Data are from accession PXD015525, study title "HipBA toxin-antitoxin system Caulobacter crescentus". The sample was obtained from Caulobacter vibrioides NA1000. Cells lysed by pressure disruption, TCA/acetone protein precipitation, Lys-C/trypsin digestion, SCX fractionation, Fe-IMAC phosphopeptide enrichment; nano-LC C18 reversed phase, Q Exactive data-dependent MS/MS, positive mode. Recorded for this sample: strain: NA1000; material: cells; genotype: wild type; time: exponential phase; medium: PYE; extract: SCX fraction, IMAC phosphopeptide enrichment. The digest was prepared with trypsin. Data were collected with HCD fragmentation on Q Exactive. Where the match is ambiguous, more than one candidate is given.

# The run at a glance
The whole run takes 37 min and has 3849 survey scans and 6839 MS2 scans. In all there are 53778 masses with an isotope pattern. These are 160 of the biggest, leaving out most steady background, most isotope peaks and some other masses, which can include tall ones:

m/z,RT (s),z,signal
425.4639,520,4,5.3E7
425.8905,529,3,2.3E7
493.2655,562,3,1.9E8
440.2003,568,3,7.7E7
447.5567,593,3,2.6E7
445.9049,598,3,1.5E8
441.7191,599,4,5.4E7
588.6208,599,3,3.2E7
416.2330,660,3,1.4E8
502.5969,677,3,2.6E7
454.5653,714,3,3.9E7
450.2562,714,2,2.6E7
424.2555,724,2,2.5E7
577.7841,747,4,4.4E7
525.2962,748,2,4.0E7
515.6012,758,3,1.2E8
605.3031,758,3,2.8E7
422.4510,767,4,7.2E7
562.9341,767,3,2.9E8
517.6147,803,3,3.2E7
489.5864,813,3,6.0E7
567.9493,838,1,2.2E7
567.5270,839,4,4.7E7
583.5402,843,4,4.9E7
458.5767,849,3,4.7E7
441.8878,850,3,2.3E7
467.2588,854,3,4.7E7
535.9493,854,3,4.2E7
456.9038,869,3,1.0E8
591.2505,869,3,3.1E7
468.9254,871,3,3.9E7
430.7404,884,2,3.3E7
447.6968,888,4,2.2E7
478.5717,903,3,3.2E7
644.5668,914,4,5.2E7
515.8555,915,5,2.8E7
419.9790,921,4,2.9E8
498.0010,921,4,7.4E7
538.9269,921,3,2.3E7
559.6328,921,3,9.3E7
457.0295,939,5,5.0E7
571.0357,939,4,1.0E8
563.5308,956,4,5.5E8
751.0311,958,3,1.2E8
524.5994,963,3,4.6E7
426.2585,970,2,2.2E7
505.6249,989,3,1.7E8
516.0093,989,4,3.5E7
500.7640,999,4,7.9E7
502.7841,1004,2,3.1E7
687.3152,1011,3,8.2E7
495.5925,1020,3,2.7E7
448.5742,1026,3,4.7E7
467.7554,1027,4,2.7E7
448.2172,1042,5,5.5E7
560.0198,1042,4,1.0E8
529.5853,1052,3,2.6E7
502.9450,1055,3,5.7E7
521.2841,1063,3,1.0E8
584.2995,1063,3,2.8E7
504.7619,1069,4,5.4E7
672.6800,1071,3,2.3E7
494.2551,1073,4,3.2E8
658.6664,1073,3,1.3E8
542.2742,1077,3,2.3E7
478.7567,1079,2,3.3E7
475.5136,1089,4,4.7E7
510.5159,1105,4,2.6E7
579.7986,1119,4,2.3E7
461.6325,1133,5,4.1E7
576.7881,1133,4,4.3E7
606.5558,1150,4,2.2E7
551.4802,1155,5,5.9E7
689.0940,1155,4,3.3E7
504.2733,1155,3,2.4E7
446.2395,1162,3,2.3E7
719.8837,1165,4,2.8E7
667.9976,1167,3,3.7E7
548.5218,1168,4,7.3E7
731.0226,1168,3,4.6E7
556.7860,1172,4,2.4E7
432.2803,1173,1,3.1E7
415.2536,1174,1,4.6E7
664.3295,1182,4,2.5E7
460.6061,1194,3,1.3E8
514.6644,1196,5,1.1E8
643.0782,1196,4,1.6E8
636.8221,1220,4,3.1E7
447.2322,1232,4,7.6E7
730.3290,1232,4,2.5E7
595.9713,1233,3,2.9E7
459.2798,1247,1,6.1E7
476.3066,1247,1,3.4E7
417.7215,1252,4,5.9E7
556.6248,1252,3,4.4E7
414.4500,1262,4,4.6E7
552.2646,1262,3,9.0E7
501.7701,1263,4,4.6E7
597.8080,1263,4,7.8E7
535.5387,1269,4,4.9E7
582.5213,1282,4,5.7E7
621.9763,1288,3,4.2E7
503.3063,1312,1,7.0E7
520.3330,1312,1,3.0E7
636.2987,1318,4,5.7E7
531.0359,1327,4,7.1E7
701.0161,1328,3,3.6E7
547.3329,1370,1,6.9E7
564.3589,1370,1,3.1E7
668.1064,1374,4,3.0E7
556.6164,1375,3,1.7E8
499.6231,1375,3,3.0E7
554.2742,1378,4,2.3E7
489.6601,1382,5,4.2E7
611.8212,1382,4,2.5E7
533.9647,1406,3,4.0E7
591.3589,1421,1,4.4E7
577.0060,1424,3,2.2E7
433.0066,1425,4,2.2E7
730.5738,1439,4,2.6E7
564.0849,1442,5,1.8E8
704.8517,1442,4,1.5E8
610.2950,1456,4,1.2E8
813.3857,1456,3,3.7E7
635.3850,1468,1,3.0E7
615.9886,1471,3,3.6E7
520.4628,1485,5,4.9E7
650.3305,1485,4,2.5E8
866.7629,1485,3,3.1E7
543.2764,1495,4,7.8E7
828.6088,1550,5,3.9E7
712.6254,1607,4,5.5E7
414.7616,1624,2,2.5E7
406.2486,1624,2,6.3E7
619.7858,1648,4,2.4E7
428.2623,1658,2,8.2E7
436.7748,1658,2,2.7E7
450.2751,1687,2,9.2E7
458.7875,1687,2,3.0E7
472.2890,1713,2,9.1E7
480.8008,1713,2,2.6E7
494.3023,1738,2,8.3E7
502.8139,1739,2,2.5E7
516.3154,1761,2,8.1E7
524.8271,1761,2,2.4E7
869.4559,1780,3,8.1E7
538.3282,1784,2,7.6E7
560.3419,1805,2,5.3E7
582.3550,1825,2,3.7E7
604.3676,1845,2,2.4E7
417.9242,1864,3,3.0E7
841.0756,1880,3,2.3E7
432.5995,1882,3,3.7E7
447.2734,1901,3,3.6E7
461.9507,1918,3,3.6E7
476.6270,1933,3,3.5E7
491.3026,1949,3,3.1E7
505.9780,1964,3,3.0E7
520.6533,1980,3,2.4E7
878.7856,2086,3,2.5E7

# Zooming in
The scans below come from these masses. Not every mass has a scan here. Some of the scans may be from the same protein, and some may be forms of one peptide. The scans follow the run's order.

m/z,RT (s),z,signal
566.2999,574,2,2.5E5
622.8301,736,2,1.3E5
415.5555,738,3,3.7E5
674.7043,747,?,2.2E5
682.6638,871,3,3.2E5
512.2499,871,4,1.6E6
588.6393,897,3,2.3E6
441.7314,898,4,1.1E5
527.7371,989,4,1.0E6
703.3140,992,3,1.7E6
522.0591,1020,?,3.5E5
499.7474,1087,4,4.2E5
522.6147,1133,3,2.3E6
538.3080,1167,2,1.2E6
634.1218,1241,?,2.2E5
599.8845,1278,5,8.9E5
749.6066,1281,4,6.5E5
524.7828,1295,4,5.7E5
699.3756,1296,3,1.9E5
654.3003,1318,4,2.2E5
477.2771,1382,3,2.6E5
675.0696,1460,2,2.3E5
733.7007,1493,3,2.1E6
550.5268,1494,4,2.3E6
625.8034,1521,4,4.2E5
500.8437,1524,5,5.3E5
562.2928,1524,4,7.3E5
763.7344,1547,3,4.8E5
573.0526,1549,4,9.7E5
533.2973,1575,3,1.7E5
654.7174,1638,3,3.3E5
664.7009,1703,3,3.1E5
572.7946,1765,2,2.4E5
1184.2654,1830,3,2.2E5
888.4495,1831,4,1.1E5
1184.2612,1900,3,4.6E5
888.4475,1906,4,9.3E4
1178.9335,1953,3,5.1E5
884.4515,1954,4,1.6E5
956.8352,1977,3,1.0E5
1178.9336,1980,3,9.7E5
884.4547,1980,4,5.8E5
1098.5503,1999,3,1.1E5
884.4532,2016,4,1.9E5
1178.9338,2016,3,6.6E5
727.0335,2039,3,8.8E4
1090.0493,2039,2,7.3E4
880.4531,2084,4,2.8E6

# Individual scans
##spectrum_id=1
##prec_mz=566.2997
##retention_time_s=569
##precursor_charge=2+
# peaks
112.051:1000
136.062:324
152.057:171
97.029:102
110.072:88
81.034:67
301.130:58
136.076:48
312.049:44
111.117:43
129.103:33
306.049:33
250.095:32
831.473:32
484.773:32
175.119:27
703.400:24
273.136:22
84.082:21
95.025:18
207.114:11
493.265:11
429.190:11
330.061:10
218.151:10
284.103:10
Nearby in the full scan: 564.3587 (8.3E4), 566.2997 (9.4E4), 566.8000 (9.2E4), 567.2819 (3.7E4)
Likeliest peptide: YHQLDATRK 70%
Source protein: Type I restriction-modification system restriction subunit (CCNA_00659, A0A0H3C5A5), if the peptide is right
What each peak is: {"703.40": "y6", "831.47": "y7 +Q", "484.77": "y8++ +H", "301.13": "b2 +YH", "429.19": "b3 +Q", "129.10": "y1-H2O", "273.14": "a2", "84.08": "immonium K-NH3", "110.07": "immonium H", "136.08": "immonium Y"}

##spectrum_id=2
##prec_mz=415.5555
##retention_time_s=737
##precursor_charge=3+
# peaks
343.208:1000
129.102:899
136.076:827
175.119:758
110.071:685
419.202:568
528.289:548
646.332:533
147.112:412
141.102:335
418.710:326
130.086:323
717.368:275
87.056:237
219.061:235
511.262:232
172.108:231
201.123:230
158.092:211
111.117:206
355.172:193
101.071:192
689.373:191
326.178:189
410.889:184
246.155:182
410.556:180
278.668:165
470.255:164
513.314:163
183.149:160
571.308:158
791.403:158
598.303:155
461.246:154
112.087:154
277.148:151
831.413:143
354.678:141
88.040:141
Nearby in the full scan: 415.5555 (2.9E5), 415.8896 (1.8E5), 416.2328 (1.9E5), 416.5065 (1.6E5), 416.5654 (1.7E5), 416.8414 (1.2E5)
Likeliest peptide: RMLSTGANAPAR 99%
Source protein: Uncharacterized protein (CCNA_03102, A0A0H3CCD8)
What each peak is: {"175.12": "y1 +R", "246.16": "y2 +A", "343.21": "y3 +P", "172.11": "y3++", "528.29": "y5 +NA", "646.33": "b6", "717.37": "b7 +A", "831.41": "b8 +N", "158.09": "y1-NH3", "326.18": "y3-NH3", "511.26": "y5-NH3", "470.26": "b4-H2O", "689.37": "a7", "87.06": "immonium N", "112.09": "immonium R-NH3"}

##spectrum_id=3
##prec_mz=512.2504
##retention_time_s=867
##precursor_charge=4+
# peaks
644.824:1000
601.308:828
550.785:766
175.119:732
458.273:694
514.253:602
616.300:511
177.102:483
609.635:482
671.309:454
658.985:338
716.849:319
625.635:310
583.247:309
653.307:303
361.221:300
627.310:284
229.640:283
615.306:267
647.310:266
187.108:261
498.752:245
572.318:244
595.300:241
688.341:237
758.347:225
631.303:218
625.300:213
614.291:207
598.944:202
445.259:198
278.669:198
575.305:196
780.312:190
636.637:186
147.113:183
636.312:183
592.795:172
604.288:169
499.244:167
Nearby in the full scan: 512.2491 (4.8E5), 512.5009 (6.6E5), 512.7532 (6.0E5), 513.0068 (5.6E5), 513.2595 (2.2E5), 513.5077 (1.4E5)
Likeliest peptide: AQREEGSSTGRWENPSVR 99%
Source protein: TonB-dependent receptor (CCNA_00451, A0A0H3C3S0)
What each peak is: {"175.12": "y1 +R", "361.22": "y3 +SV", "458.27": "y4 +P", "229.64": "y4++", "572.32": "y5 +N", "550.79": "y9++", "601.31": "y10++ +T", "644.82": "y11++ +S", "688.34": "y12++ +S", "716.85": "y13++ +G", "616.30": "y16+++ +REE", "658.99": "y17+++ +Q", "614.29": "b5", "671.31": "b6 +G", "758.35": "b7 +S", "592.80": "y10-NH3++", "636.31": "y11-NH3++", "653.31": "b6-H2O", "187.11": "int. SV"}

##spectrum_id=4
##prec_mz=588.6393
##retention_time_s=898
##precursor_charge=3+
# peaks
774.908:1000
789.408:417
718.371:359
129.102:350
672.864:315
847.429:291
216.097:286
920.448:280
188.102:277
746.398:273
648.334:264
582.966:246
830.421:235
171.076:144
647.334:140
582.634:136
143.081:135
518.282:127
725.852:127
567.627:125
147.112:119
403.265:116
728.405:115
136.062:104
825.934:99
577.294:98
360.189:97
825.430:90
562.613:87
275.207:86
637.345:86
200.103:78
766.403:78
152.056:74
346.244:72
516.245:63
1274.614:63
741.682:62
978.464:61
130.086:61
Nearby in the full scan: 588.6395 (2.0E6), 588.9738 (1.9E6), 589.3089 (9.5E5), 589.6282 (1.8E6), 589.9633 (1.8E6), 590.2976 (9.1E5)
Likeliest peptide: NTGFADRISAQQEAKK 99%
Source protein: Uncharacterized protein (CCNA_00375, A0A0H3C6P2)
What each peak is: {"147.11": "y1 +K", "275.21": "y2 +K", "346.24": "y3 +A", "637.35": "y11++", "672.86": "y12++ +A", "746.40": "y13++ +F", "774.91": "y14++ +G", "825.43": "y15++ +T", "216.10": "b2 +NT", "129.10": "y1-H2O", "130.09": "y1-NH3", "188.10": "a2", "582.63": "parent-H2O+++", "582.97": "parent-NH3+++", "200.10": "int. AQ", "825.93": "y15++ iso1"}
Further peaks fit a co-eluting peptide: KSTPYAAQMAAEDAGKK/3 at m/z 589.63, with y4 403.27, b5 577.29, y6 647.33, b6 648.33, y7 718.37, y8 789.41, b8 847.43, y9 920.45, b9 978.46

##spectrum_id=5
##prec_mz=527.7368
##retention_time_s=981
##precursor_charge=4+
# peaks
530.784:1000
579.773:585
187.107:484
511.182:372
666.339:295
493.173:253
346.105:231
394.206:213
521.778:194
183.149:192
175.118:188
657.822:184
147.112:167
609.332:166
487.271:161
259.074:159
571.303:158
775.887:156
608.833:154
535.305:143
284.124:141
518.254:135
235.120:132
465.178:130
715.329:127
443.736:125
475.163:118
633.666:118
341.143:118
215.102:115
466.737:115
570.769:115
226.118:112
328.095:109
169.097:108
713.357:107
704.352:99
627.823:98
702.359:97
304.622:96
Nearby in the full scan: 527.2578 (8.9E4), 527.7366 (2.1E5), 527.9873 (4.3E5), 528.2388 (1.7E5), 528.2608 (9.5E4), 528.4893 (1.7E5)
Likeliest peptide: EM[Oxidation]SFPADGVSGAT[Phospho]RAPGPHK 85% or EM[Oxidation]SFPADGVS[Phospho]GATRAPGPHK 5%
Positional isomers that this scan does not fully resolve.
Source protein: Periplasmic protein (CCNA_03156, A0A0H3CCI1)
What each peak is, assuming the first: {"147.11": "y1 +K", "535.31": "y5", "579.77": "y11++", "657.82": "y13++ +GV", "715.33": "y14++ +D", "511.18": "b4", "487.27": "y10-H3PO4++", "530.78": "y11-H3PO4++", "570.77": "y11-H2O++", "608.83": "y13-H3PO4++", "666.34": "y14-H3PO4++", "259.07": "b2-H2O", "346.11": "b3-H2O", "493.17": "b4-H2O", "169.10": "int. PA", "187.11": "int. VS", "226.12": "int. APG", "235.12": "int. PH", "284.12": "int. PAD", "341.14": "int. PADG", "609.33": "y13-H3PO4++ iso1"}

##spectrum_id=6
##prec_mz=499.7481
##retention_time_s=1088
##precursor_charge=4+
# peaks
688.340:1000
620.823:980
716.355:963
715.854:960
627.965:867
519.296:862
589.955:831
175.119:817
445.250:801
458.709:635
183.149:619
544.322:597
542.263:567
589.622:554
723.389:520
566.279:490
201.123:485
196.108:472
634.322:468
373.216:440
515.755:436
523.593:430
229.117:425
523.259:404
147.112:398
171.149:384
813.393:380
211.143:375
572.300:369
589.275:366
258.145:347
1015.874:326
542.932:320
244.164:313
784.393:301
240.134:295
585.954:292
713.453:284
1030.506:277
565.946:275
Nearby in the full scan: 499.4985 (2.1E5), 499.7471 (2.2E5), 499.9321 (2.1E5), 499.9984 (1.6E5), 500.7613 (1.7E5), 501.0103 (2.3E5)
Likeliest peptide: LDAAGHYDDHEIERVVR with an M+1 precursor 99%
Source protein: Type I restriction-modification system restriction subunit (CCNA_00659, A0A0H3C5A5)
What each peak is: {"175.12": "y1 +R", "519.30": "y8++", "634.32": "y10++ +DD", "715.85": "y11++ +Y", "523.26": "y12+++ +H", "542.26": "y13+++ +G", "565.95": "y14+++ +A", "589.62": "y15+++ +A", "627.97": "y16+++ +D", "229.12": "b2 +LD", "201.12": "a2", "523.59": "y12+++ iso1", "566.28": "y14+++ iso1", "589.96": "y15+++ iso1", "716.36": "y11++ iso1"}

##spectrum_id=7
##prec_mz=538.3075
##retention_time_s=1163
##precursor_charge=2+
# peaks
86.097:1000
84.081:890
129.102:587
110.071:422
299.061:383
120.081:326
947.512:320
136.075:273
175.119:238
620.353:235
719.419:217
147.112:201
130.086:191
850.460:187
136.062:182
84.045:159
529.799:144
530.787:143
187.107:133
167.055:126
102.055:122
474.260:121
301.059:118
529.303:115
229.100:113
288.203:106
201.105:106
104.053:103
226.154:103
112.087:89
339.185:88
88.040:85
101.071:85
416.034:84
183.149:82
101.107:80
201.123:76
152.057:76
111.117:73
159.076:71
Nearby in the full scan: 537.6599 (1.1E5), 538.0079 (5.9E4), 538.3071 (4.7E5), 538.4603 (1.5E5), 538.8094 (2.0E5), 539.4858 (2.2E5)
Likeliest peptide: KPMVGFIAGR 99%
Source protein: Succinate--CoA ligase [ADP-forming] subunit alpha (sucD, A0A0H3C3C4)
What each peak is: {"175.12": "y1 +R", "620.35": "y6", "719.42": "y7 +V", "850.46": "y8 +M", "947.51": "y9 +P", "474.26": "y9++", "226.15": "b2 +KP", "339.19": "b3-H2O", "101.11": "a1", "529.30": "parent-H2O++", "529.80": "parent-NH3++", "84.08": "immonium K-NH3", "86.10": "immonium L/I", "104.05": "immonium M", "112.09": "immonium R-NH3", "120.08": "immonium F"}

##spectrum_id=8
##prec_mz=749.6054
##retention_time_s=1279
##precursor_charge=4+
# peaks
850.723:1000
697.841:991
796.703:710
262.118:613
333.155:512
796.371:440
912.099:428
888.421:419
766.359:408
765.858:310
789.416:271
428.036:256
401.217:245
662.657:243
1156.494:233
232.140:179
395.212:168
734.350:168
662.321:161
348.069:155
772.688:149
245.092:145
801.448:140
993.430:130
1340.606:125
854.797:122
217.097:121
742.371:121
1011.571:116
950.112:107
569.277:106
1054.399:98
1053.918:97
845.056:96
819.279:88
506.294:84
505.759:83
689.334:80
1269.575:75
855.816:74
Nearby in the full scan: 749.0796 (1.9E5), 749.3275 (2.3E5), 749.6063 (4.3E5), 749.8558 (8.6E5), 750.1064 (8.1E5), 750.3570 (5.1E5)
Likeliest peptide: FNALYADTDGRVYDPTGEGIRDAHEGR 90%
Source protein: Poly(A) polymerase/tRNA-nucleotidyltransferase (CCNA_00413, A0A0H3C6S6)
What each peak is: {"232.14": "y2 +GR", "569.28": "y5 +AHE", "505.76": "y9++", "697.84": "y13++", "734.35": "y20+++", "772.69": "y21+++ +D", "796.37": "y22+++ +A", "850.72": "y23+++ +Y", "888.42": "y24+++ +L", "912.10": "y25+++ +A", "950.11": "y26+++ +N", "262.12": "b2 +FN", "333.16": "b3 +A", "662.32": "b12++", "689.33": "y13-NH3++", "245.09": "b2-NH3", "796.70": "y22+++ iso1"}

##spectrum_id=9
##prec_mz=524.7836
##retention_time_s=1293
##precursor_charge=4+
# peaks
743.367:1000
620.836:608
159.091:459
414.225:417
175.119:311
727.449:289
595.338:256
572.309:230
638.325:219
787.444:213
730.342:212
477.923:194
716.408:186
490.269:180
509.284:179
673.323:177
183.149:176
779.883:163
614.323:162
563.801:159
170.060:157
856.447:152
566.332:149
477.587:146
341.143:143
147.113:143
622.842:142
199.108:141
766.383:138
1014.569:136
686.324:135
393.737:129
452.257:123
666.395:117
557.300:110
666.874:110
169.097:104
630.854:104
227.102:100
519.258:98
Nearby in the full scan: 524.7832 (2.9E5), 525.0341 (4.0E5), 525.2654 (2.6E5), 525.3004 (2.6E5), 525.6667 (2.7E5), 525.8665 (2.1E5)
Likeliest peptide: GERLTADLPENLAGQRLDK 99%
Source protein: Pseudouridine synthase (CCNA_00485, A0A0H3C4T0)
What each peak is: {"147.11": "y1 +K", "716.41": "y6", "787.44": "y7 +A", "1014.57": "y9 +NL", "572.31": "y10++ +E", "620.84": "y11++ +P", "414.23": "y11+++", "490.27": "y13+++ +DL", "557.30": "b5", "743.37": "b7 +AD", "856.45": "b8 +L", "563.80": "y10-NH3++", "199.11": "int. PE-CO", "227.10": "int. PE", "341.14": "int. PEN"}

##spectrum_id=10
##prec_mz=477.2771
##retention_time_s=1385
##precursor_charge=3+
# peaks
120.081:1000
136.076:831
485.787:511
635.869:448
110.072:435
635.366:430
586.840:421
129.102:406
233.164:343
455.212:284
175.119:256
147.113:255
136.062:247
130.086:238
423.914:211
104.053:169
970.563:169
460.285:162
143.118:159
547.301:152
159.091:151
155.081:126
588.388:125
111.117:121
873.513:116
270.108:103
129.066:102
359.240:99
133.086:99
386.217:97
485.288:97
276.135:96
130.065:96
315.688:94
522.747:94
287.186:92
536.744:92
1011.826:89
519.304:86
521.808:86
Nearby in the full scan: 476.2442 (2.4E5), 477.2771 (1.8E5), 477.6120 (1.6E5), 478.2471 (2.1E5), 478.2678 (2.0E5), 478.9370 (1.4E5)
Likeliest peptide: unknown

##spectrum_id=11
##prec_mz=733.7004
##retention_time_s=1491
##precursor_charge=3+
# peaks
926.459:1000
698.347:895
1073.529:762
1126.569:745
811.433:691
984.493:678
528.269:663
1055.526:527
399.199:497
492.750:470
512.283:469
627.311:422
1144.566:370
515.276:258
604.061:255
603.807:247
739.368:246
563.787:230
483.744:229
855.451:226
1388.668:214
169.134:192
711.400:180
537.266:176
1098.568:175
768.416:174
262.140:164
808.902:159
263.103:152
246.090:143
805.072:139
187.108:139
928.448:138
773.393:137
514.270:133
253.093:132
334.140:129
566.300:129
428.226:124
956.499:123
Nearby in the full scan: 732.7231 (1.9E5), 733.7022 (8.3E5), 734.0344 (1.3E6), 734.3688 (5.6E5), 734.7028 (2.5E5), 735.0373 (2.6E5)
Likeliest peptide: MNLRPVGSEAAFDLADLHDK 99%
Source protein: Ribosomal-protein-S18-alanine acetyltransferase (CCNA_00056, A0A0H3C3N4)
What each peak is: {"262.14": "y2 +DK", "399.20": "y3 +H", "512.28": "y4 +L", "627.31": "y5 +D", "698.35": "y6 +A", "811.43": "y7 +L", "926.46": "y8 +D", "1073.53": "y9 +F", "537.27": "y9++", "1144.57": "y10 +A", "246.09": "b2 +MN", "515.28": "b4 +LR", "711.40": "b6 +PV", "768.42": "b7 +G", "855.45": "b8 +S", "428.23": "b8++", "984.49": "b9 +E", "492.75": "b9++", "1055.53": "b10 +A", "528.27": "b10++", "1126.57": "b11 +A", "563.79": "b11++", "1388.67": "b13 +FD", "483.74": "b9-H2O++", "956.50": "a9", "1098.57": "a11", "253.09": "int. HD", "263.10": "int. FD", "334.14": "int. AFD"}

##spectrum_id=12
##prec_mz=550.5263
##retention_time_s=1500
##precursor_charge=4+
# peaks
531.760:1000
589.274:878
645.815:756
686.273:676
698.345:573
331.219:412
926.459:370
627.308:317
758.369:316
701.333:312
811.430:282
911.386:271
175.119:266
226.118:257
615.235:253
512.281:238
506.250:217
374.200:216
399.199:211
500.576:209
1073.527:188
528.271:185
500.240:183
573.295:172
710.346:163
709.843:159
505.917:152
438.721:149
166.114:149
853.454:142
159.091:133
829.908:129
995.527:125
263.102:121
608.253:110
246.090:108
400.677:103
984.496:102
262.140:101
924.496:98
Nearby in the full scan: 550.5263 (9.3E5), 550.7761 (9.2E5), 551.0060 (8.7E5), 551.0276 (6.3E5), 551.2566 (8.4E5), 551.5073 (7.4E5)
Same neutral mass as scan 11, in a different charge state and at about the same time. Shared peaks include that scan's y2, y3, y4, y5, y6, y7, y8 and y9.
Likeliest peptide: MNLRPVGSEAAFDLADLHDK 99%
Source protein: Ribosomal-protein-S18-alanine acetyltransferase (CCNA_00056, A0A0H3C3N4)
What each peak is: {"262.14": "y2 +DK", "399.20": "y3 +H", "512.28": "y4 +L", "627.31": "y5 +D", "698.35": "y6 +A", "811.43": "y7 +L", "926.46": "y8 +D", "1073.53": "y9 +F", "246.09": "b2 +MN", "984.50": "b9", "528.27": "b10++ +A"}

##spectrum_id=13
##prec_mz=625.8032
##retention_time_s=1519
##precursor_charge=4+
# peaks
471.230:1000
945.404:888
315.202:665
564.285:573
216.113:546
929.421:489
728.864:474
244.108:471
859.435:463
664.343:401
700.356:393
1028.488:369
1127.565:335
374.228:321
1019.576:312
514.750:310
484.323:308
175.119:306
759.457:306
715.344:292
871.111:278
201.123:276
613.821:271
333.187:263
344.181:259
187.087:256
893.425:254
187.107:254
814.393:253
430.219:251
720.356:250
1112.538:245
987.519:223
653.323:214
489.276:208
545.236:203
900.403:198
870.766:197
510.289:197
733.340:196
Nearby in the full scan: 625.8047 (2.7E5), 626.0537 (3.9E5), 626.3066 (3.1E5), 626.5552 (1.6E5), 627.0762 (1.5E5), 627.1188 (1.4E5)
Likeliest peptide: GREQPFDDVETVVVDNMHERK 99%
Source protein: Cytokinin riboside 5'-monophosphate phosphoribohydrolase (CCNA_01372, A0A0H3C6D2)
What each peak is: {"700.36": "y5", "814.39": "y6 +N", "929.42": "y7 +D", "1028.49": "y8 +V", "514.75": "y8++", "1127.57": "y9 +V", "564.29": "y9++", "613.82": "y10++ +V", "664.34": "y11++ +T", "728.86": "y12++ +E", "893.43": "y15++ +DDV", "471.23": "b4", "715.34": "b6 +PF", "945.40": "b8 +DD", "733.34": "b19+++", "720.36": "y12-NH3++", "201.12": "int. TV"}

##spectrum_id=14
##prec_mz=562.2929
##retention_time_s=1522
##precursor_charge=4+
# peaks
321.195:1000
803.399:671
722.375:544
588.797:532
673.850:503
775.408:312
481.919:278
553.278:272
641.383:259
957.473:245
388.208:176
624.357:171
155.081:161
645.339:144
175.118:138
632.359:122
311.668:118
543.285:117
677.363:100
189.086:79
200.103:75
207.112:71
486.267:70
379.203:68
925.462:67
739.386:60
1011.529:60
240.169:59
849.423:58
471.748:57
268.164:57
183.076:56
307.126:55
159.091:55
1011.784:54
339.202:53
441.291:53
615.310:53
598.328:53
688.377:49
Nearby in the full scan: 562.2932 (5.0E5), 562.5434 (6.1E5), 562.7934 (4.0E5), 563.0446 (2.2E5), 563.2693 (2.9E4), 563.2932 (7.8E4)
Likeliest peptide: DTLRGPYPGIAYWDPNRVR 99%
Source protein: DUF2939 domain-containing protein (CCNA_02608, A0A0H3CA78)
What each peak is: {"175.12": "y1 +R", "641.38": "y5", "321.20": "y5++", "471.75": "y7++ +WD", "553.28": "y8++ +Y", "588.80": "y9++ +A", "645.34": "y10++ +I", "673.85": "y11++ +G", "722.38": "y12++ +P", "481.92": "y12+++", "677.36": "y17+++", "486.27": "b4", "543.29": "b5 +G", "803.40": "b7 +PY", "957.47": "b9 +PG", "624.36": "y5-NH3", "739.39": "y6-NH3", "925.46": "y7-NH3", "311.67": "b6-H2O++", "189.09": "a2", "775.41": "a7", "155.08": "int. GP", "268.16": "int. PGI", "339.20": "int. PGIA", "159.09": "immonium W"}

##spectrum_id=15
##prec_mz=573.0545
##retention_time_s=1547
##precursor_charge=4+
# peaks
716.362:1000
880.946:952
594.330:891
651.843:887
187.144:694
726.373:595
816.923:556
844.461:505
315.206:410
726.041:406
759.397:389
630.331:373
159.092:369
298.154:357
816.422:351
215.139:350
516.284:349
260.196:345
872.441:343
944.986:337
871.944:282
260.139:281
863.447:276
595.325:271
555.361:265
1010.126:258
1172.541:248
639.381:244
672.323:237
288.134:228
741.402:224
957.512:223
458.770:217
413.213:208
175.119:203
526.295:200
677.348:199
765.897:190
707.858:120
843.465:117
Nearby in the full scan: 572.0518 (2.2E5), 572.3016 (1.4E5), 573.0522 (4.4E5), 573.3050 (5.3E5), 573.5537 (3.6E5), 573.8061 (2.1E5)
Likeliest peptide: ITWKETVEDGVDRAPNAFLK 99%
Source protein: NAD/NADH-dependent eicosanoid dehydrogenase (CCNA_02095, A0A0H3C864)
What each peak is: {"260.20": "y2 +LK", "458.77": "y8++", "516.28": "y9++ +D", "594.33": "y11++ +GV", "651.84": "y12++ +D", "716.36": "y13++ +E", "765.90": "y14++ +V", "816.42": "y15++ +T", "880.95": "y16++ +E", "944.99": "y17++ +K", "630.33": "y17+++", "726.04": "y19+++ +TW", "215.14": "b2 +IT", "759.40": "b6", "707.86": "y13-NH3++", "871.94": "y16-H2O++", "872.44": "y16-NH3++", "741.40": "b6-H2O", "187.14": "a2", "260.14": "int. TW-CO", "288.13": "int. TW", "159.09": "immonium W", "726.37": "y19+++ iso1", "816.92": "y15++ iso1"}

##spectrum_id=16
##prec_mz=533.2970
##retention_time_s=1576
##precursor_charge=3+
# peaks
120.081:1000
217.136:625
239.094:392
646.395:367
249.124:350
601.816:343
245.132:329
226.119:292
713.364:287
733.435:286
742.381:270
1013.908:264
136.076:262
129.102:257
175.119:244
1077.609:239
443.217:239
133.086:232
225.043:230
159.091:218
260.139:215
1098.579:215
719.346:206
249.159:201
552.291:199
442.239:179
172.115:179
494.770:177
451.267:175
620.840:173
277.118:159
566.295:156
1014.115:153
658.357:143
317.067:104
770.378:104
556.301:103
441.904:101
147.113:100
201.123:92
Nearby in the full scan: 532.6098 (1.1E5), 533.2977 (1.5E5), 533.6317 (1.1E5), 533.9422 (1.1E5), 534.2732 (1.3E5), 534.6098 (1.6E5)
Likeliest peptide: MLIYGSSLSPFVRK 90%
Source protein: Glutathione S-transferase (CCNA_02167, A0A0H3C9Q2)
What each peak is: {"147.11": "y1 +K", "646.40": "y5", "733.44": "y6 +S", "1077.61": "y10", "620.84": "y11++ +Y", "245.13": "b2 +ML", "129.10": "y1-H2O", "217.14": "a2", "120.08": "immonium F", "136.08": "immonium Y"}

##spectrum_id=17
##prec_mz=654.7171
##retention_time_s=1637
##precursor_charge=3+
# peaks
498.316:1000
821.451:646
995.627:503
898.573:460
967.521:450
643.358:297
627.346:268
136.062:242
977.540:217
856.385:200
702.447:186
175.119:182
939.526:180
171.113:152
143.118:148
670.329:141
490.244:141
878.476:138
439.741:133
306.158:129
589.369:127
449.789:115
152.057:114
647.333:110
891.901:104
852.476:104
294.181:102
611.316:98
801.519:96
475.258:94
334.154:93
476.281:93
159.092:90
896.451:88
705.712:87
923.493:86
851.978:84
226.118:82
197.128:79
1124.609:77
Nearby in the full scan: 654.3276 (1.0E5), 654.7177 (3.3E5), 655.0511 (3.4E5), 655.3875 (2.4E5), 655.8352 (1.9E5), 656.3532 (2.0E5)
Likeliest peptide: LLREDPATAPPVLLLTSR 90%
Source protein: Two-component response regulator (CCNA_03434, A0A0H3CD95)
What each peak is: {"175.12": "y1 +R", "476.28": "y4 +LTS", "589.37": "y5 +L", "702.45": "y6 +L", "801.52": "y7 +V", "898.57": "y8 +P", "449.79": "y8++", "995.63": "y9 +P", "498.32": "y9++", "627.35": "b5", "967.52": "b9", "878.48": "b8-H2O", "439.74": "b8-H2O++", "475.26": "b9-H2O++", "939.53": "a9", "197.13": "int. PV", "294.18": "int. PPV"}

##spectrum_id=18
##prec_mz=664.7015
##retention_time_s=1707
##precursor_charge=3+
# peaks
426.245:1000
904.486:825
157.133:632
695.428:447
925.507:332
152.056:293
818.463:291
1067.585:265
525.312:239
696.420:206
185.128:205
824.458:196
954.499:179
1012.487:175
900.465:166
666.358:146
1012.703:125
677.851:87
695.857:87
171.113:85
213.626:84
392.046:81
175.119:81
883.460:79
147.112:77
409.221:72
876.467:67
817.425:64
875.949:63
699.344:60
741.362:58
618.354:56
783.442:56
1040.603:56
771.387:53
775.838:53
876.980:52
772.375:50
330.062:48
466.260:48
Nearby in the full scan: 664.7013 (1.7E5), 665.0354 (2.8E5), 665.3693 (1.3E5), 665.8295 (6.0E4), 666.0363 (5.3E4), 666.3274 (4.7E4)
Likeliest peptide: ALGDAALRDAITEGLVPGPR 99%
Source protein: Metallo-dependent hydrolase (CCNA_03225, A0A0H3CCS1)
What each peak is: {"175.12": "y1 +R", "426.25": "y4 +PGP", "213.63": "y4++", "525.31": "y5 +V", "824.46": "y8 +EGL", "925.51": "y9 +T", "818.46": "y16++", "904.49": "y18++ +GD", "185.13": "b2 +AL", "883.46": "b9", "954.50": "b10 +A", "1067.59": "b11 +I", "677.85": "b14++ +TEG", "409.22": "y4-NH3", "157.13": "a2", "171.11": "int. LG"}

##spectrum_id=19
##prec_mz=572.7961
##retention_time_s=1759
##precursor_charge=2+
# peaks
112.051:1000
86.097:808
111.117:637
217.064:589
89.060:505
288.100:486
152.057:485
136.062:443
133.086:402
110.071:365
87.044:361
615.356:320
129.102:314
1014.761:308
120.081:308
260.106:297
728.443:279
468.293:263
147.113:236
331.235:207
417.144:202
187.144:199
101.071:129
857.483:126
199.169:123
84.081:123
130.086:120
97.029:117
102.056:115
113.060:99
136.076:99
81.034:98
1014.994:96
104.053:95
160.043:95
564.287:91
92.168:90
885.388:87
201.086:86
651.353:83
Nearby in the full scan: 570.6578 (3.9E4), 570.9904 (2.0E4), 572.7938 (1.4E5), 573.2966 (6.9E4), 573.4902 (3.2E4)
Likeliest peptide: [Formyl]-MGAEIFHALK 80%
Source protein: Enolase (eno, B8GW68), if the peptide is right
What each peak is: {"147.11": "y1 +K", "331.24": "y3 +AL", "468.29": "y4 +H", "615.36": "y5 +F", "728.44": "y6 +I", "857.48": "y7 +E", "160.04": "b1 +[Formyl]-M", "217.06": "b2 +G", "288.10": "b3 +A", "417.14": "b4 +E", "885.39": "b8", "129.10": "y1-H2O", "130.09": "y1-NH3", "260.11": "a3", "564.29": "parent-NH3++", "201.09": "int. AE", "84.08": "immonium K-NH3", "86.10": "immonium L/I", "102.06": "immonium E", "104.05": "immonium M", "110.07": "immonium H", "120.08": "immonium F"}

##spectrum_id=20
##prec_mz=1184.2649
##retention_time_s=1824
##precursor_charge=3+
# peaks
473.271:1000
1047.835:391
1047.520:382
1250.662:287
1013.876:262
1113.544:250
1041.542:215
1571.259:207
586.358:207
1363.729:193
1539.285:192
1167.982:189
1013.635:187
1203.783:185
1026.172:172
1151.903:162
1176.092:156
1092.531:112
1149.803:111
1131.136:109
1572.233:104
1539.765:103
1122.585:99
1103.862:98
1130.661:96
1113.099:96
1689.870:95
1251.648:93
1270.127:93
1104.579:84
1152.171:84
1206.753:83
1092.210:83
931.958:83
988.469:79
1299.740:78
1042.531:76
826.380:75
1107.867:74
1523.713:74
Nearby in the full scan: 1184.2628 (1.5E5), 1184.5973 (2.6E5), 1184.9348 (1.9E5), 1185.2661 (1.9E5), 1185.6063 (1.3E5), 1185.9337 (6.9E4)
Likeliest peptide: VLPTPMM[Oxidation]NIINGGAHADNPIDIQEFM[Oxidation]ILPTGAK 30% or VLPTPM[Oxidation]MNIINGGAHADNPIDIQEFM[Oxidation]ILPTGAK 30%
Positional isomers that this scan does not fully resolve.
Source protein: Enolase (eno, B8GW68), if the peptide is right
What each peak is, assuming the first: {"473.27": "y5", "586.36": "y6 +L", "1122.59": "y10", "1250.66": "y11 +Q", "1363.73": "y12 +I", "1113.54": "y31+++", "931.96": "b18++", "1539.77": "b28++", "1104.58": "y10-H2O", "1299.74": "y12-CH4SO"}

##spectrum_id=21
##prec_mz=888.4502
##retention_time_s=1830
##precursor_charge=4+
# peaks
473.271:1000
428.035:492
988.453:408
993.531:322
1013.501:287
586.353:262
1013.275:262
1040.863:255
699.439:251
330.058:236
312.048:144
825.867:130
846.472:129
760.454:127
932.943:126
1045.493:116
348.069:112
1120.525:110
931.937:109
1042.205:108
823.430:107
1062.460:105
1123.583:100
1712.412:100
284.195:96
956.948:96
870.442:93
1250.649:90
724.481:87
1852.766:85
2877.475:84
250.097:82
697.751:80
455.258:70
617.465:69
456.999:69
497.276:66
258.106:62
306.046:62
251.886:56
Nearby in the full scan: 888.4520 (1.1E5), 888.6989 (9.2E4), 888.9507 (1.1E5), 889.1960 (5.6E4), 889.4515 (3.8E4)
Likeliest peptide: VLPTPMM[Oxidation]NIINGGAHADNPIDIQEFM[Oxidation]ILPTGAK 45% or VLPTPM[Oxidation]MNIINGGAHADNPIDIQEFM[Oxidation]ILPTGAK 45%
Positional isomers that this scan does not fully resolve.
Source protein: Enolase (eno, B8GW68)
What each peak is, assuming the first: {"473.27": "y5", "586.35": "y6 +L", "699.44": "y7 +I", "846.47": "y8 +M[Oxidation]", "993.53": "y9 +F", "497.28": "y9++", "1250.65": "y11 +QE", "1013.50": "b9", "931.94": "b18++", "455.26": "y5-H2O"}

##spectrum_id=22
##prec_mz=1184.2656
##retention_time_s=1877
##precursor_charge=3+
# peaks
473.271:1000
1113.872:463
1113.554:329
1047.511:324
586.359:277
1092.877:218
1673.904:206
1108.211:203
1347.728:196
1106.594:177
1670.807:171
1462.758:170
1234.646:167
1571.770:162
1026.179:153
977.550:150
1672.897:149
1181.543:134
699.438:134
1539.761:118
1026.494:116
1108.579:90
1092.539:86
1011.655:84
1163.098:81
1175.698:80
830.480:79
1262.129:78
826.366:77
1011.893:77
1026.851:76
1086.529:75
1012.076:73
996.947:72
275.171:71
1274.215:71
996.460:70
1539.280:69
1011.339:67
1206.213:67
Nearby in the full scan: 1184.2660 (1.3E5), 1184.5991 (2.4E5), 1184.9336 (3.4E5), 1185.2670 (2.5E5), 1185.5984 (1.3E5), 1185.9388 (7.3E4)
Likeliest peptide: VLPTPM[Oxidation]M[Oxidation]NIINGGAHADNPIDIQEFMILPTGAK 90%
Source protein: Enolase (eno, B8GW68)
What each peak is: {"275.17": "y3 +GAK", "473.27": "y5 +PT", "586.36": "y6 +L", "699.44": "y7 +I", "830.48": "y8 +M", "977.55": "y9 +F", "1106.59": "y10 +E", "1234.65": "y11 +Q", "1347.73": "y12 +I", "1462.76": "y13 +D", "1672.90": "y15 +PI", "1539.76": "b28++", "1673.90": "y15 iso1"}

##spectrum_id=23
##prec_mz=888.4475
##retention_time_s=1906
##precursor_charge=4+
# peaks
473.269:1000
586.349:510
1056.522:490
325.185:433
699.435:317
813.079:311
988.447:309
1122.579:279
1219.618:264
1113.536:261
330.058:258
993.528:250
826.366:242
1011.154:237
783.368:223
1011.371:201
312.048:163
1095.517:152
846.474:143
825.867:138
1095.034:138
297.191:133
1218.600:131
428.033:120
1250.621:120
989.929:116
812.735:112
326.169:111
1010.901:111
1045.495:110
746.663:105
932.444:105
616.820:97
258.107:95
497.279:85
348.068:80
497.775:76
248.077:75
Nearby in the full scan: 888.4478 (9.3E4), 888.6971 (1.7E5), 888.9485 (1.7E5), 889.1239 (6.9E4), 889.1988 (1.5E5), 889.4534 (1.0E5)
Likeliest peptide: VLPTPMM[Oxidation]NIINGGAHADNPIDIQEFM[Oxidation]ILPTGAK 45% or VLPTPM[Oxidation]MNIINGGAHADNPIDIQEFM[Oxidation]ILPTGAK 45%
Positional isomers that this scan does not fully resolve.
Source protein: Enolase (eno, B8GW68)
What each peak is, assuming the first: {"473.27": "y5", "586.35": "y6 +L", "699.44": "y7 +I", "846.47": "y8 +M[Oxidation]", "993.53": "y9 +F", "497.28": "y9++", "1122.58": "y10 +E", "1250.62": "y11 +Q", "1113.54": "y31+++", "616.82": "y11-H2O++", "325.19": "int. NPI", "326.17": "int. PID"}

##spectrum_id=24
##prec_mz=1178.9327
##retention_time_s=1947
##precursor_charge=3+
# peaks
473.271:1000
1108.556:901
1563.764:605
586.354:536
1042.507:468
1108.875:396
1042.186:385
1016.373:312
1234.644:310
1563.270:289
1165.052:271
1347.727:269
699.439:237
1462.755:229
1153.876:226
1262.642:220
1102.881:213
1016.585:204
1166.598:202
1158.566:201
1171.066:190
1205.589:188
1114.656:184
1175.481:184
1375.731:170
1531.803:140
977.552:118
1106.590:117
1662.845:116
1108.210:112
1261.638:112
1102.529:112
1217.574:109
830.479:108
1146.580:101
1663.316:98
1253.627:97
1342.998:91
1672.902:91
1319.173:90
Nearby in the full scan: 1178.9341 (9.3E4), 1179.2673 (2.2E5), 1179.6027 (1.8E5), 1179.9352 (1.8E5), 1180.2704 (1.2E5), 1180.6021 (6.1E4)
Likeliest peptide: VLPTPMM[Oxidation]NIINGGAHADNPIDIQEFMILPTGAK 45% or VLPTPM[Oxidation]MNIINGGAHADNPIDIQEFMILPTGAK 45%
Positional isomers that this scan does not fully resolve.
Source protein: Enolase (eno, B8GW68)
What each peak is, assuming the first: {"473.27": "y5", "586.35": "y6 +L", "699.44": "y7 +I", "830.48": "y8 +M", "977.55": "y9 +F", "1106.59": "y10 +E", "1234.64": "y11 +Q", "1347.73": "y12 +I", "1462.76": "y13 +D", "1672.90": "y15 +PI", "1261.64": "y24++", "1108.21": "y31+++"}

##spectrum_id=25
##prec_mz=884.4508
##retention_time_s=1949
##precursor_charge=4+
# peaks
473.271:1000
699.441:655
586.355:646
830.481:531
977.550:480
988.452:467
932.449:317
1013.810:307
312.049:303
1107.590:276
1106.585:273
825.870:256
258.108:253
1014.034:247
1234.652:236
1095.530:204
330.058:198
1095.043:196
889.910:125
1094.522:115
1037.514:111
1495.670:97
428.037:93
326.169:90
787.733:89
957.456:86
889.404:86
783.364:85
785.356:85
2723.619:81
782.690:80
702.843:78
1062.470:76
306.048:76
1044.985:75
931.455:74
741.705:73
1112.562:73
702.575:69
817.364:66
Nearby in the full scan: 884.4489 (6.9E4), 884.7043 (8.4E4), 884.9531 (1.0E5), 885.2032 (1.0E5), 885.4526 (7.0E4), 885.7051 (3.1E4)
Likeliest peptide: VLPTPMM[Oxidation]NIINGGAHADNPIDIQEFMILPTGAK 45% or VLPTPM[Oxidation]MNIINGGAHADNPIDIQEFMILPTGAK 45%
Positional isomers that this scan does not fully resolve.
Source protein: Enolase (eno, B8GW68)
What each peak is, assuming the first: {"473.27": "y5", "586.36": "y6 +L", "699.44": "y7 +I", "830.48": "y8 +M", "977.55": "y9 +F", "1106.59": "y10 +E", "1234.65": "y11 +Q", "1094.52": "b21++", "258.11": "int. QE", "326.17": "int. PID", "1107.59": "y10 iso1"}

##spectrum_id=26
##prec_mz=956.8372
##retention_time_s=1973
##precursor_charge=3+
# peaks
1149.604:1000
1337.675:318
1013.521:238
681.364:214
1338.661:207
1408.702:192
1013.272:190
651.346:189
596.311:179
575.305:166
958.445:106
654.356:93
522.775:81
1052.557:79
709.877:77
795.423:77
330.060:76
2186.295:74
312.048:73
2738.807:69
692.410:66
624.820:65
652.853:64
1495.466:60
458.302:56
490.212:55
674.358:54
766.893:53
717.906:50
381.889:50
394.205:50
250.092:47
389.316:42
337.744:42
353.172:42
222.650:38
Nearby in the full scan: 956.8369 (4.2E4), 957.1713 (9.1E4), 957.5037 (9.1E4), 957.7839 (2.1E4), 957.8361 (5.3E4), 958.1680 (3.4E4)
Likeliest peptide: IETHGIPPQAFLGVAGMPGMTAYAGLLR 90%
Source protein: NAD/NADH-dependent eicosanoid dehydrogenase (CCNA_02095, A0A0H3C864)
What each peak is: {"458.30": "y4", "692.41": "y6 +YA", "1052.56": "y10", "1149.60": "y11 +P", "575.31": "y11++", "1337.68": "y13 +GM", "1408.70": "y14 +A", "651.35": "b6", "522.78": "b10++", "596.31": "b11++ +F", "652.85": "b12++ +L", "681.36": "b13++ +G", "394.21": "int. PPQA", "654.36": "int. PPQAFL"}

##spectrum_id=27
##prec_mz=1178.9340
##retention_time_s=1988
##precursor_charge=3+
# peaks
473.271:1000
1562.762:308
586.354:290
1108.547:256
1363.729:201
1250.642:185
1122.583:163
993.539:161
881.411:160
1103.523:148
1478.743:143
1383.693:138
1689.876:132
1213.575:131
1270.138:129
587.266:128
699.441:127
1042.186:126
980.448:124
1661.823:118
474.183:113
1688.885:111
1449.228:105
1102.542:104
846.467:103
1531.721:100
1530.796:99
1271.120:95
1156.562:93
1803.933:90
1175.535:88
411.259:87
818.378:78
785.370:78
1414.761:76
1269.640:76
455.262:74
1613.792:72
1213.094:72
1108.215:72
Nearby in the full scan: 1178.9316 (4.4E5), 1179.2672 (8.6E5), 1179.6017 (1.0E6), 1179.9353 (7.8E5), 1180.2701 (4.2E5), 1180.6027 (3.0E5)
Relative to scan 22, this peptide measures about 15.99 Da lighter. The peaks in common include scan 22's y5, y6 and y7.
Likeliest peptide: VLPTPMMNIINGGAHADNPIDIQEFM[Oxidation]ILPTGAK 90%
Source protein: Enolase (eno, B8GW68)
What each peak is: {"473.27": "y5", "586.35": "y6 +L", "699.44": "y7 +I", "846.47": "y8 +M[Oxidation]", "993.54": "y9 +F", "1122.58": "y10 +E", "1250.64": "y11 +Q", "1363.73": "y12 +I", "1478.74": "y13 +D", "1688.89": "y15 +PI", "1213.09": "y23++", "1269.64": "y24++ +I", "1562.76": "y29++", "1661.82": "y31++ +PT", "1108.22": "y31+++", "411.26": "b4", "455.26": "y5-H2O", "1414.76": "y13-CH4SO", "474.18": "int. PMMN", "587.27": "int. PMMNI", "1108.55": "y31+++ iso1", "1270.14": "y24++ iso1", "1689.88": "y15 iso1"}

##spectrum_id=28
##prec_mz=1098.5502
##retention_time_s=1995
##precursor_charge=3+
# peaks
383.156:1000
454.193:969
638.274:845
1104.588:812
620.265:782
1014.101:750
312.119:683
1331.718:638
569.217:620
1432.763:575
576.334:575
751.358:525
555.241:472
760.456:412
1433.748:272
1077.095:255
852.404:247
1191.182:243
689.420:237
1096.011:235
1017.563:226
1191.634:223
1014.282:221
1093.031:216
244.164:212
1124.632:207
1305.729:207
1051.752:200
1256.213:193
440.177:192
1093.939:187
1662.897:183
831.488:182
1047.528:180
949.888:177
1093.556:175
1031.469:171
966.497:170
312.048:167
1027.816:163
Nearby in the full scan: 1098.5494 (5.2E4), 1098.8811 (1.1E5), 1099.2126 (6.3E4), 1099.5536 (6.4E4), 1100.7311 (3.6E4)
Likeliest peptide: [Formyl]-APDAATTLTLDAYATQTQTGGLSDAAALTNTLK 40%
Source protein: S-layer protein (rsaA, P35828), if the peptide is right
What each peak is: {"576.33": "y5", "689.42": "y6 +L", "760.46": "y7 +A", "831.49": "y8 +A", "1017.56": "y10 +DA", "1104.59": "y11 +S", "1331.72": "y14 +GGL", "1432.76": "y15 +T", "312.12": "b3 +[Formyl]-APD", "383.16": "b4 +A", "454.19": "b5 +A", "555.24": "b6 +T", "638.27": "b7-H2O", "751.36": "b8-H2O", "852.40": "b9-H2O"}

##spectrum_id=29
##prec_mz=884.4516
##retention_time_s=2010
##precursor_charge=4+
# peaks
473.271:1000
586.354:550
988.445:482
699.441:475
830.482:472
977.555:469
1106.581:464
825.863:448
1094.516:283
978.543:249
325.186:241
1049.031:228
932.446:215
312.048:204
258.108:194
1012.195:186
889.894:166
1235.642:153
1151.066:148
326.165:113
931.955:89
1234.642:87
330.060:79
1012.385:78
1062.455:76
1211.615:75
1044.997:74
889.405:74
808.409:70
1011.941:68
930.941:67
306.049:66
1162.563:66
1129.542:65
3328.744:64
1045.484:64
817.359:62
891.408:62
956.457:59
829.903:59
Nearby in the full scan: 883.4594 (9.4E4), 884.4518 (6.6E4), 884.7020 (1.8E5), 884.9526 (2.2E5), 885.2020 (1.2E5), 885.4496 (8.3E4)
Likeliest peptide: VLPTPMM[Oxidation]NIINGGAHADNPIDIQEFMILPTGAK 45% or VLPTPM[Oxidation]MNIINGGAHADNPIDIQEFMILPTGAK 45%
Positional isomers that this scan does not fully resolve.
Source protein: Enolase (eno, B8GW68)
What each peak is, assuming the first: {"473.27": "y5", "586.35": "y6 +L", "699.44": "y7 +I", "830.48": "y8 +M", "977.56": "y9 +F", "1106.58": "y10 +E", "1234.64": "y11 +Q", "931.96": "b18++", "1094.52": "b21++ +PID", "1151.07": "b22++ +I", "808.41": "b16-H2O++", "258.11": "int. QE", "325.19": "int. NPI"}

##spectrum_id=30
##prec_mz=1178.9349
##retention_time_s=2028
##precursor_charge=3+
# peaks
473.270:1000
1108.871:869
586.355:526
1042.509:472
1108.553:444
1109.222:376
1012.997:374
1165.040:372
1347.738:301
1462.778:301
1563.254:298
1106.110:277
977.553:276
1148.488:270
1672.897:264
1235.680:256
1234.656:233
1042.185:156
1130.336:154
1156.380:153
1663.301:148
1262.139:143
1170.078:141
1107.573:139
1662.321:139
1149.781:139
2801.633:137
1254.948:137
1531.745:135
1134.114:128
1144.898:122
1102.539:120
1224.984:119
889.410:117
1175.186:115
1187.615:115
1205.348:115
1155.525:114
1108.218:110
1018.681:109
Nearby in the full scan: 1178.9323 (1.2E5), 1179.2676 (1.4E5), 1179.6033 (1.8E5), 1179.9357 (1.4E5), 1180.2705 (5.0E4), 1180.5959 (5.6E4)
Likeliest peptide: VLPTPMM[Oxidation]NIINGGAHADNPIDIQEFMILPTGAK 30% or VLPTPM[Oxidation]MNIINGGAHADNPIDIQEFMILPTGAK 30%
Positional isomers that this scan does not fully resolve.
Source protein: Enolase (eno, B8GW68), if the peptide is right
What each peak is, assuming the first: {"473.27": "y5", "586.36": "y6 +L", "977.55": "y9 +FMI", "1234.66": "y11 +QE", "1347.74": "y12 +I", "1462.78": "y13 +D", "1672.90": "y15 +PI", "1108.22": "y31+++", "1531.75": "b28++"}

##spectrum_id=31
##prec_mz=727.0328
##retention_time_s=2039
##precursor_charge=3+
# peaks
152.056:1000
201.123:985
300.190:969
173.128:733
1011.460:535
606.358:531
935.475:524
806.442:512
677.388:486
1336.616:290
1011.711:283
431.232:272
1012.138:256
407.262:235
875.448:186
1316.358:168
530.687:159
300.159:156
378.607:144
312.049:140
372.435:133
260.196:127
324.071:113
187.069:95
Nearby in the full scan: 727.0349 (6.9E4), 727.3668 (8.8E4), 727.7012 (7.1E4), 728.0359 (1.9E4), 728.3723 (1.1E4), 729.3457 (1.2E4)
Likeliest peptide: SIVMIGEIGGSAEEEAAQFLK 90%
Source protein: Succinate--CoA ligase [ADP-forming] subunit alpha (sucD, A0A0H3C3C4)
What each peak is: {"260.20": "y2 +LK", "407.26": "y3 +F", "606.36": "y5 +AQ", "677.39": "y6 +A", "806.44": "y7 +E", "935.48": "y8 +E", "1336.62": "y13", "201.12": "b2 +SI", "300.19": "b3 +V", "431.23": "b4 +M", "173.13": "a2", "187.07": "int. GE"}

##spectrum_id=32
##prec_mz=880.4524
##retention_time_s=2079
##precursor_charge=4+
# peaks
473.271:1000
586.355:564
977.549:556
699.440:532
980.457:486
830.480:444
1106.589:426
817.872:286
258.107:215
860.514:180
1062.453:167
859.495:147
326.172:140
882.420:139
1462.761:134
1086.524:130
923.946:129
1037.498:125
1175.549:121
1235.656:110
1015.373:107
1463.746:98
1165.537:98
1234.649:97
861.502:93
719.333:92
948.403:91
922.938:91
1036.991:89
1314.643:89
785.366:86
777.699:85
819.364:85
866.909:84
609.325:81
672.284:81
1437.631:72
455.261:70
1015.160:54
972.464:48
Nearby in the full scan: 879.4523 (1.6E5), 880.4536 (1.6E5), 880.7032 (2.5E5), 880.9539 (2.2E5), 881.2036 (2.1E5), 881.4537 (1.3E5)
Relative to scan 27, the neutral mass is about 16.00 Da lighter. The peaks in common include scan 27's y5, y6 and y7. Moved by the same mass: that scan's y8 to 830.48, y9 to 977.55, y10 to 1106.59, y11 to 1234.65, y13 to 1462.76.
Likeliest peptide: VLPTPMMNIINGGAHADNPIDIQEFMILPTGAK 90%
Source protein: Enolase (eno, B8GW68)
What each peak is: {"473.27": "y5", "586.36": "y6 +L", "699.44": "y7 +I", "830.48": "y8 +M", "977.55": "y9 +F", "1106.59": "y10 +E", "1234.65": "y11 +Q", "1462.76": "y13 +DI", "923.95": "b18++", "1086.52": "b21++ +PID", "455.26": "y5-H2O", "258.11": "int. QE", "326.17": "int. PID", "672.28": "int. PTPMMN", "1235.66": "y11 iso1"}

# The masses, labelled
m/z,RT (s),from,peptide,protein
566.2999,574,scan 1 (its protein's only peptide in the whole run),YHQLDATRK (uncertain),"Type I restriction-modification system restriction subunit (A0A0H3C5A5), if the peptide is right (rests on one peptide)"
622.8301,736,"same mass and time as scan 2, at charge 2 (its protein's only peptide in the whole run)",RMLSTGANAPAR,Uncharacterized protein (A0A0H3CCD8) (rests on one peptide)
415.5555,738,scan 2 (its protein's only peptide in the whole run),RMLSTGANAPAR,Uncharacterized protein (A0A0H3CCD8) (rests on one peptide)
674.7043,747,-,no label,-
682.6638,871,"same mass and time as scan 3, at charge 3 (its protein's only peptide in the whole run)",AQREEGSSTGRWENPSVR,TonB-dependent receptor (A0A0H3C3S0) (rests on one peptide)
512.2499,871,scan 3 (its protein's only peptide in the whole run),AQREEGSSTGRWENPSVR,TonB-dependent receptor (A0A0H3C3S0) (rests on one peptide)
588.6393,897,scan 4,NTGFADRISAQQEAKK,Uncharacterized protein (A0A0H3C6P2)
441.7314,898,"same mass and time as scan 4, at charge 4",NTGFADRISAQQEAKK,Uncharacterized protein (A0A0H3C6P2)
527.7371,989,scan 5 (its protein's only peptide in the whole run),EM[Oxidation]SFPADGVSGAT[Phospho]RAPGPHK (site uncertain),Periplasmic protein (A0A0H3CCI1) (rests on one peptide)
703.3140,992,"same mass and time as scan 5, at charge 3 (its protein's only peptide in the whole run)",EM[Oxidation]SFPADGVSGAT[Phospho]RAPGPHK (site uncertain),Periplasmic protein (A0A0H3CCI1) (rests on one peptide)
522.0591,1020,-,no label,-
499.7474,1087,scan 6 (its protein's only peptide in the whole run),LDAAGHYDDHEIERVVR with an M+1 precursor,Type I restriction-modification system restriction subunit (A0A0H3C5A5) (rests on one peptide)
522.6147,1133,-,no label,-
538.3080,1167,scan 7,KPMVGFIAGR,sucD
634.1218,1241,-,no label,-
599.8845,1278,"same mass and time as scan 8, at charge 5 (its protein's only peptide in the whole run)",FNALYADTDGRVYDPTGEGIRDAHEGR,Poly(A) polymerase/tRNA-nucleotidyltransferase (A0A0H3C6S6) (rests on one peptide)
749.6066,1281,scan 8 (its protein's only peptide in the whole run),FNALYADTDGRVYDPTGEGIRDAHEGR,Poly(A) polymerase/tRNA-nucleotidyltransferase (A0A0H3C6S6) (rests on one peptide)
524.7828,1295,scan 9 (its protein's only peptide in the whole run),GERLTADLPENLAGQRLDK,Pseudouridine synthase (A0A0H3C4T0) (rests on one peptide)
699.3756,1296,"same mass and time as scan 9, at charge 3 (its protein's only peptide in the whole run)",GERLTADLPENLAGQRLDK,Pseudouridine synthase (A0A0H3C4T0) (rests on one peptide)
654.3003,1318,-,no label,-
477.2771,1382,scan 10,no label,-
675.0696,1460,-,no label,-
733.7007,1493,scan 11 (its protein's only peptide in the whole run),MNLRPVGSEAAFDLADLHDK,Ribosomal-protein-S18-alanine acetyltransferase (A0A0H3C3N4) (rests on one peptide)
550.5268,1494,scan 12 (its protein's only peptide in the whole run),MNLRPVGSEAAFDLADLHDK,Ribosomal-protein-S18-alanine acetyltransferase (A0A0H3C3N4) (rests on one peptide)
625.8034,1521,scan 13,GREQPFDDVETVVVDNMHERK,Cytokinin riboside 5'-monophosphate phosphoribohydrolase (A0A0H3C6D2)
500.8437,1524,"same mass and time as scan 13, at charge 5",GREQPFDDVETVVVDNMHERK,Cytokinin riboside 5'-monophosphate phosphoribohydrolase (A0A0H3C6D2)
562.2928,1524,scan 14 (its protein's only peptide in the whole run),DTLRGPYPGIAYWDPNRVR,DUF2939 domain-containing protein (A0A0H3CA78) (rests on one peptide)
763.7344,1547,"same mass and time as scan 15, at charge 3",ITWKETVEDGVDRAPNAFLK,NAD/NADH-dependent eicosanoid dehydrogenase (A0A0H3C864)
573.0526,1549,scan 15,ITWKETVEDGVDRAPNAFLK,NAD/NADH-dependent eicosanoid dehydrogenase (A0A0H3C864)
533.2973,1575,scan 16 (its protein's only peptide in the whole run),MLIYGSSLSPFVRK,Glutathione S-transferase (A0A0H3C9Q2) (rests on one peptide)
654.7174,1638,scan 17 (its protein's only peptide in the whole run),LLREDPATAPPVLLLTSR,Two-component response regulator (A0A0H3CD95) (rests on one peptide)
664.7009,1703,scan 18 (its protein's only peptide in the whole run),ALGDAALRDAITEGLVPGPR,Metallo-dependent hydrolase (A0A0H3CCS1) (rests on one peptide)
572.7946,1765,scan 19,[Formyl]-MGAEIFHALK (uncertain),"eno, if the peptide is right"
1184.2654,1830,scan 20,VLPTPMM[Oxidation]NIINGGAHADNPIDIQEFM[Oxidation]ILPTGAK (only a guess),"eno, if the peptide is right"
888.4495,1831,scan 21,VLPTPMM[Oxidation]NIINGGAHADNPIDIQEFM[Oxidation]ILPTGAK (site uncertain),eno
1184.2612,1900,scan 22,VLPTPM[Oxidation]M[Oxidation]NIINGGAHADNPIDIQEFMILPTGAK,eno
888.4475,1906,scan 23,VLPTPMM[Oxidation]NIINGGAHADNPIDIQEFM[Oxidation]ILPTGAK (site uncertain),eno
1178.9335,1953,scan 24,VLPTPMM[Oxidation]NIINGGAHADNPIDIQEFMILPTGAK (site uncertain),eno
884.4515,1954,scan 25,VLPTPMM[Oxidation]NIINGGAHADNPIDIQEFMILPTGAK (site uncertain),eno
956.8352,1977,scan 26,IETHGIPPQAFLGVAGMPGMTAYAGLLR,NAD/NADH-dependent eicosanoid dehydrogenase (A0A0H3C864)
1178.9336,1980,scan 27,VLPTPMMNIINGGAHADNPIDIQEFM[Oxidation]ILPTGAK,eno
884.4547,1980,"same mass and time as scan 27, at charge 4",VLPTPMMNIINGGAHADNPIDIQEFM[Oxidation]ILPTGAK,eno
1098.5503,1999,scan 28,[Formyl]-APDAATTLTLDAYATQTQTGGLSDAAALTNTLK (only a guess),"rsaA, if the peptide is right"
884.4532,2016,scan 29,VLPTPMM[Oxidation]NIINGGAHADNPIDIQEFMILPTGAK (site uncertain),eno
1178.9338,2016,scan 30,VLPTPMM[Oxidation]NIINGGAHADNPIDIQEFMILPTGAK (only a guess),"eno, if the peptide is right"
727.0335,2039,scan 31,SIVMIGEIGGSAEEEAAQFLK,sucD
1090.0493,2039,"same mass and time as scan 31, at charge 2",SIVMIGEIGGSAEEEAAQFLK,sucD
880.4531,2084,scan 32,VLPTPMMNIINGGAHADNPIDIQEFMILPTGAK,eno

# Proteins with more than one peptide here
- Scans 7 and 31: 2 peptides of Succinate--CoA ligase [ADP-forming] subunit alpha (sucD, A0A0H3C3C4). These scans cover residues 203-223 and 232-241 of its 294 residues.
- Scans 15 and 26: 2 peptides of NAD/NADH-dependent eicosanoid dehydrogenase (CCNA_02095, A0A0H3C864). These scans cover residues 120-147 and 307-326 of its 341 residues.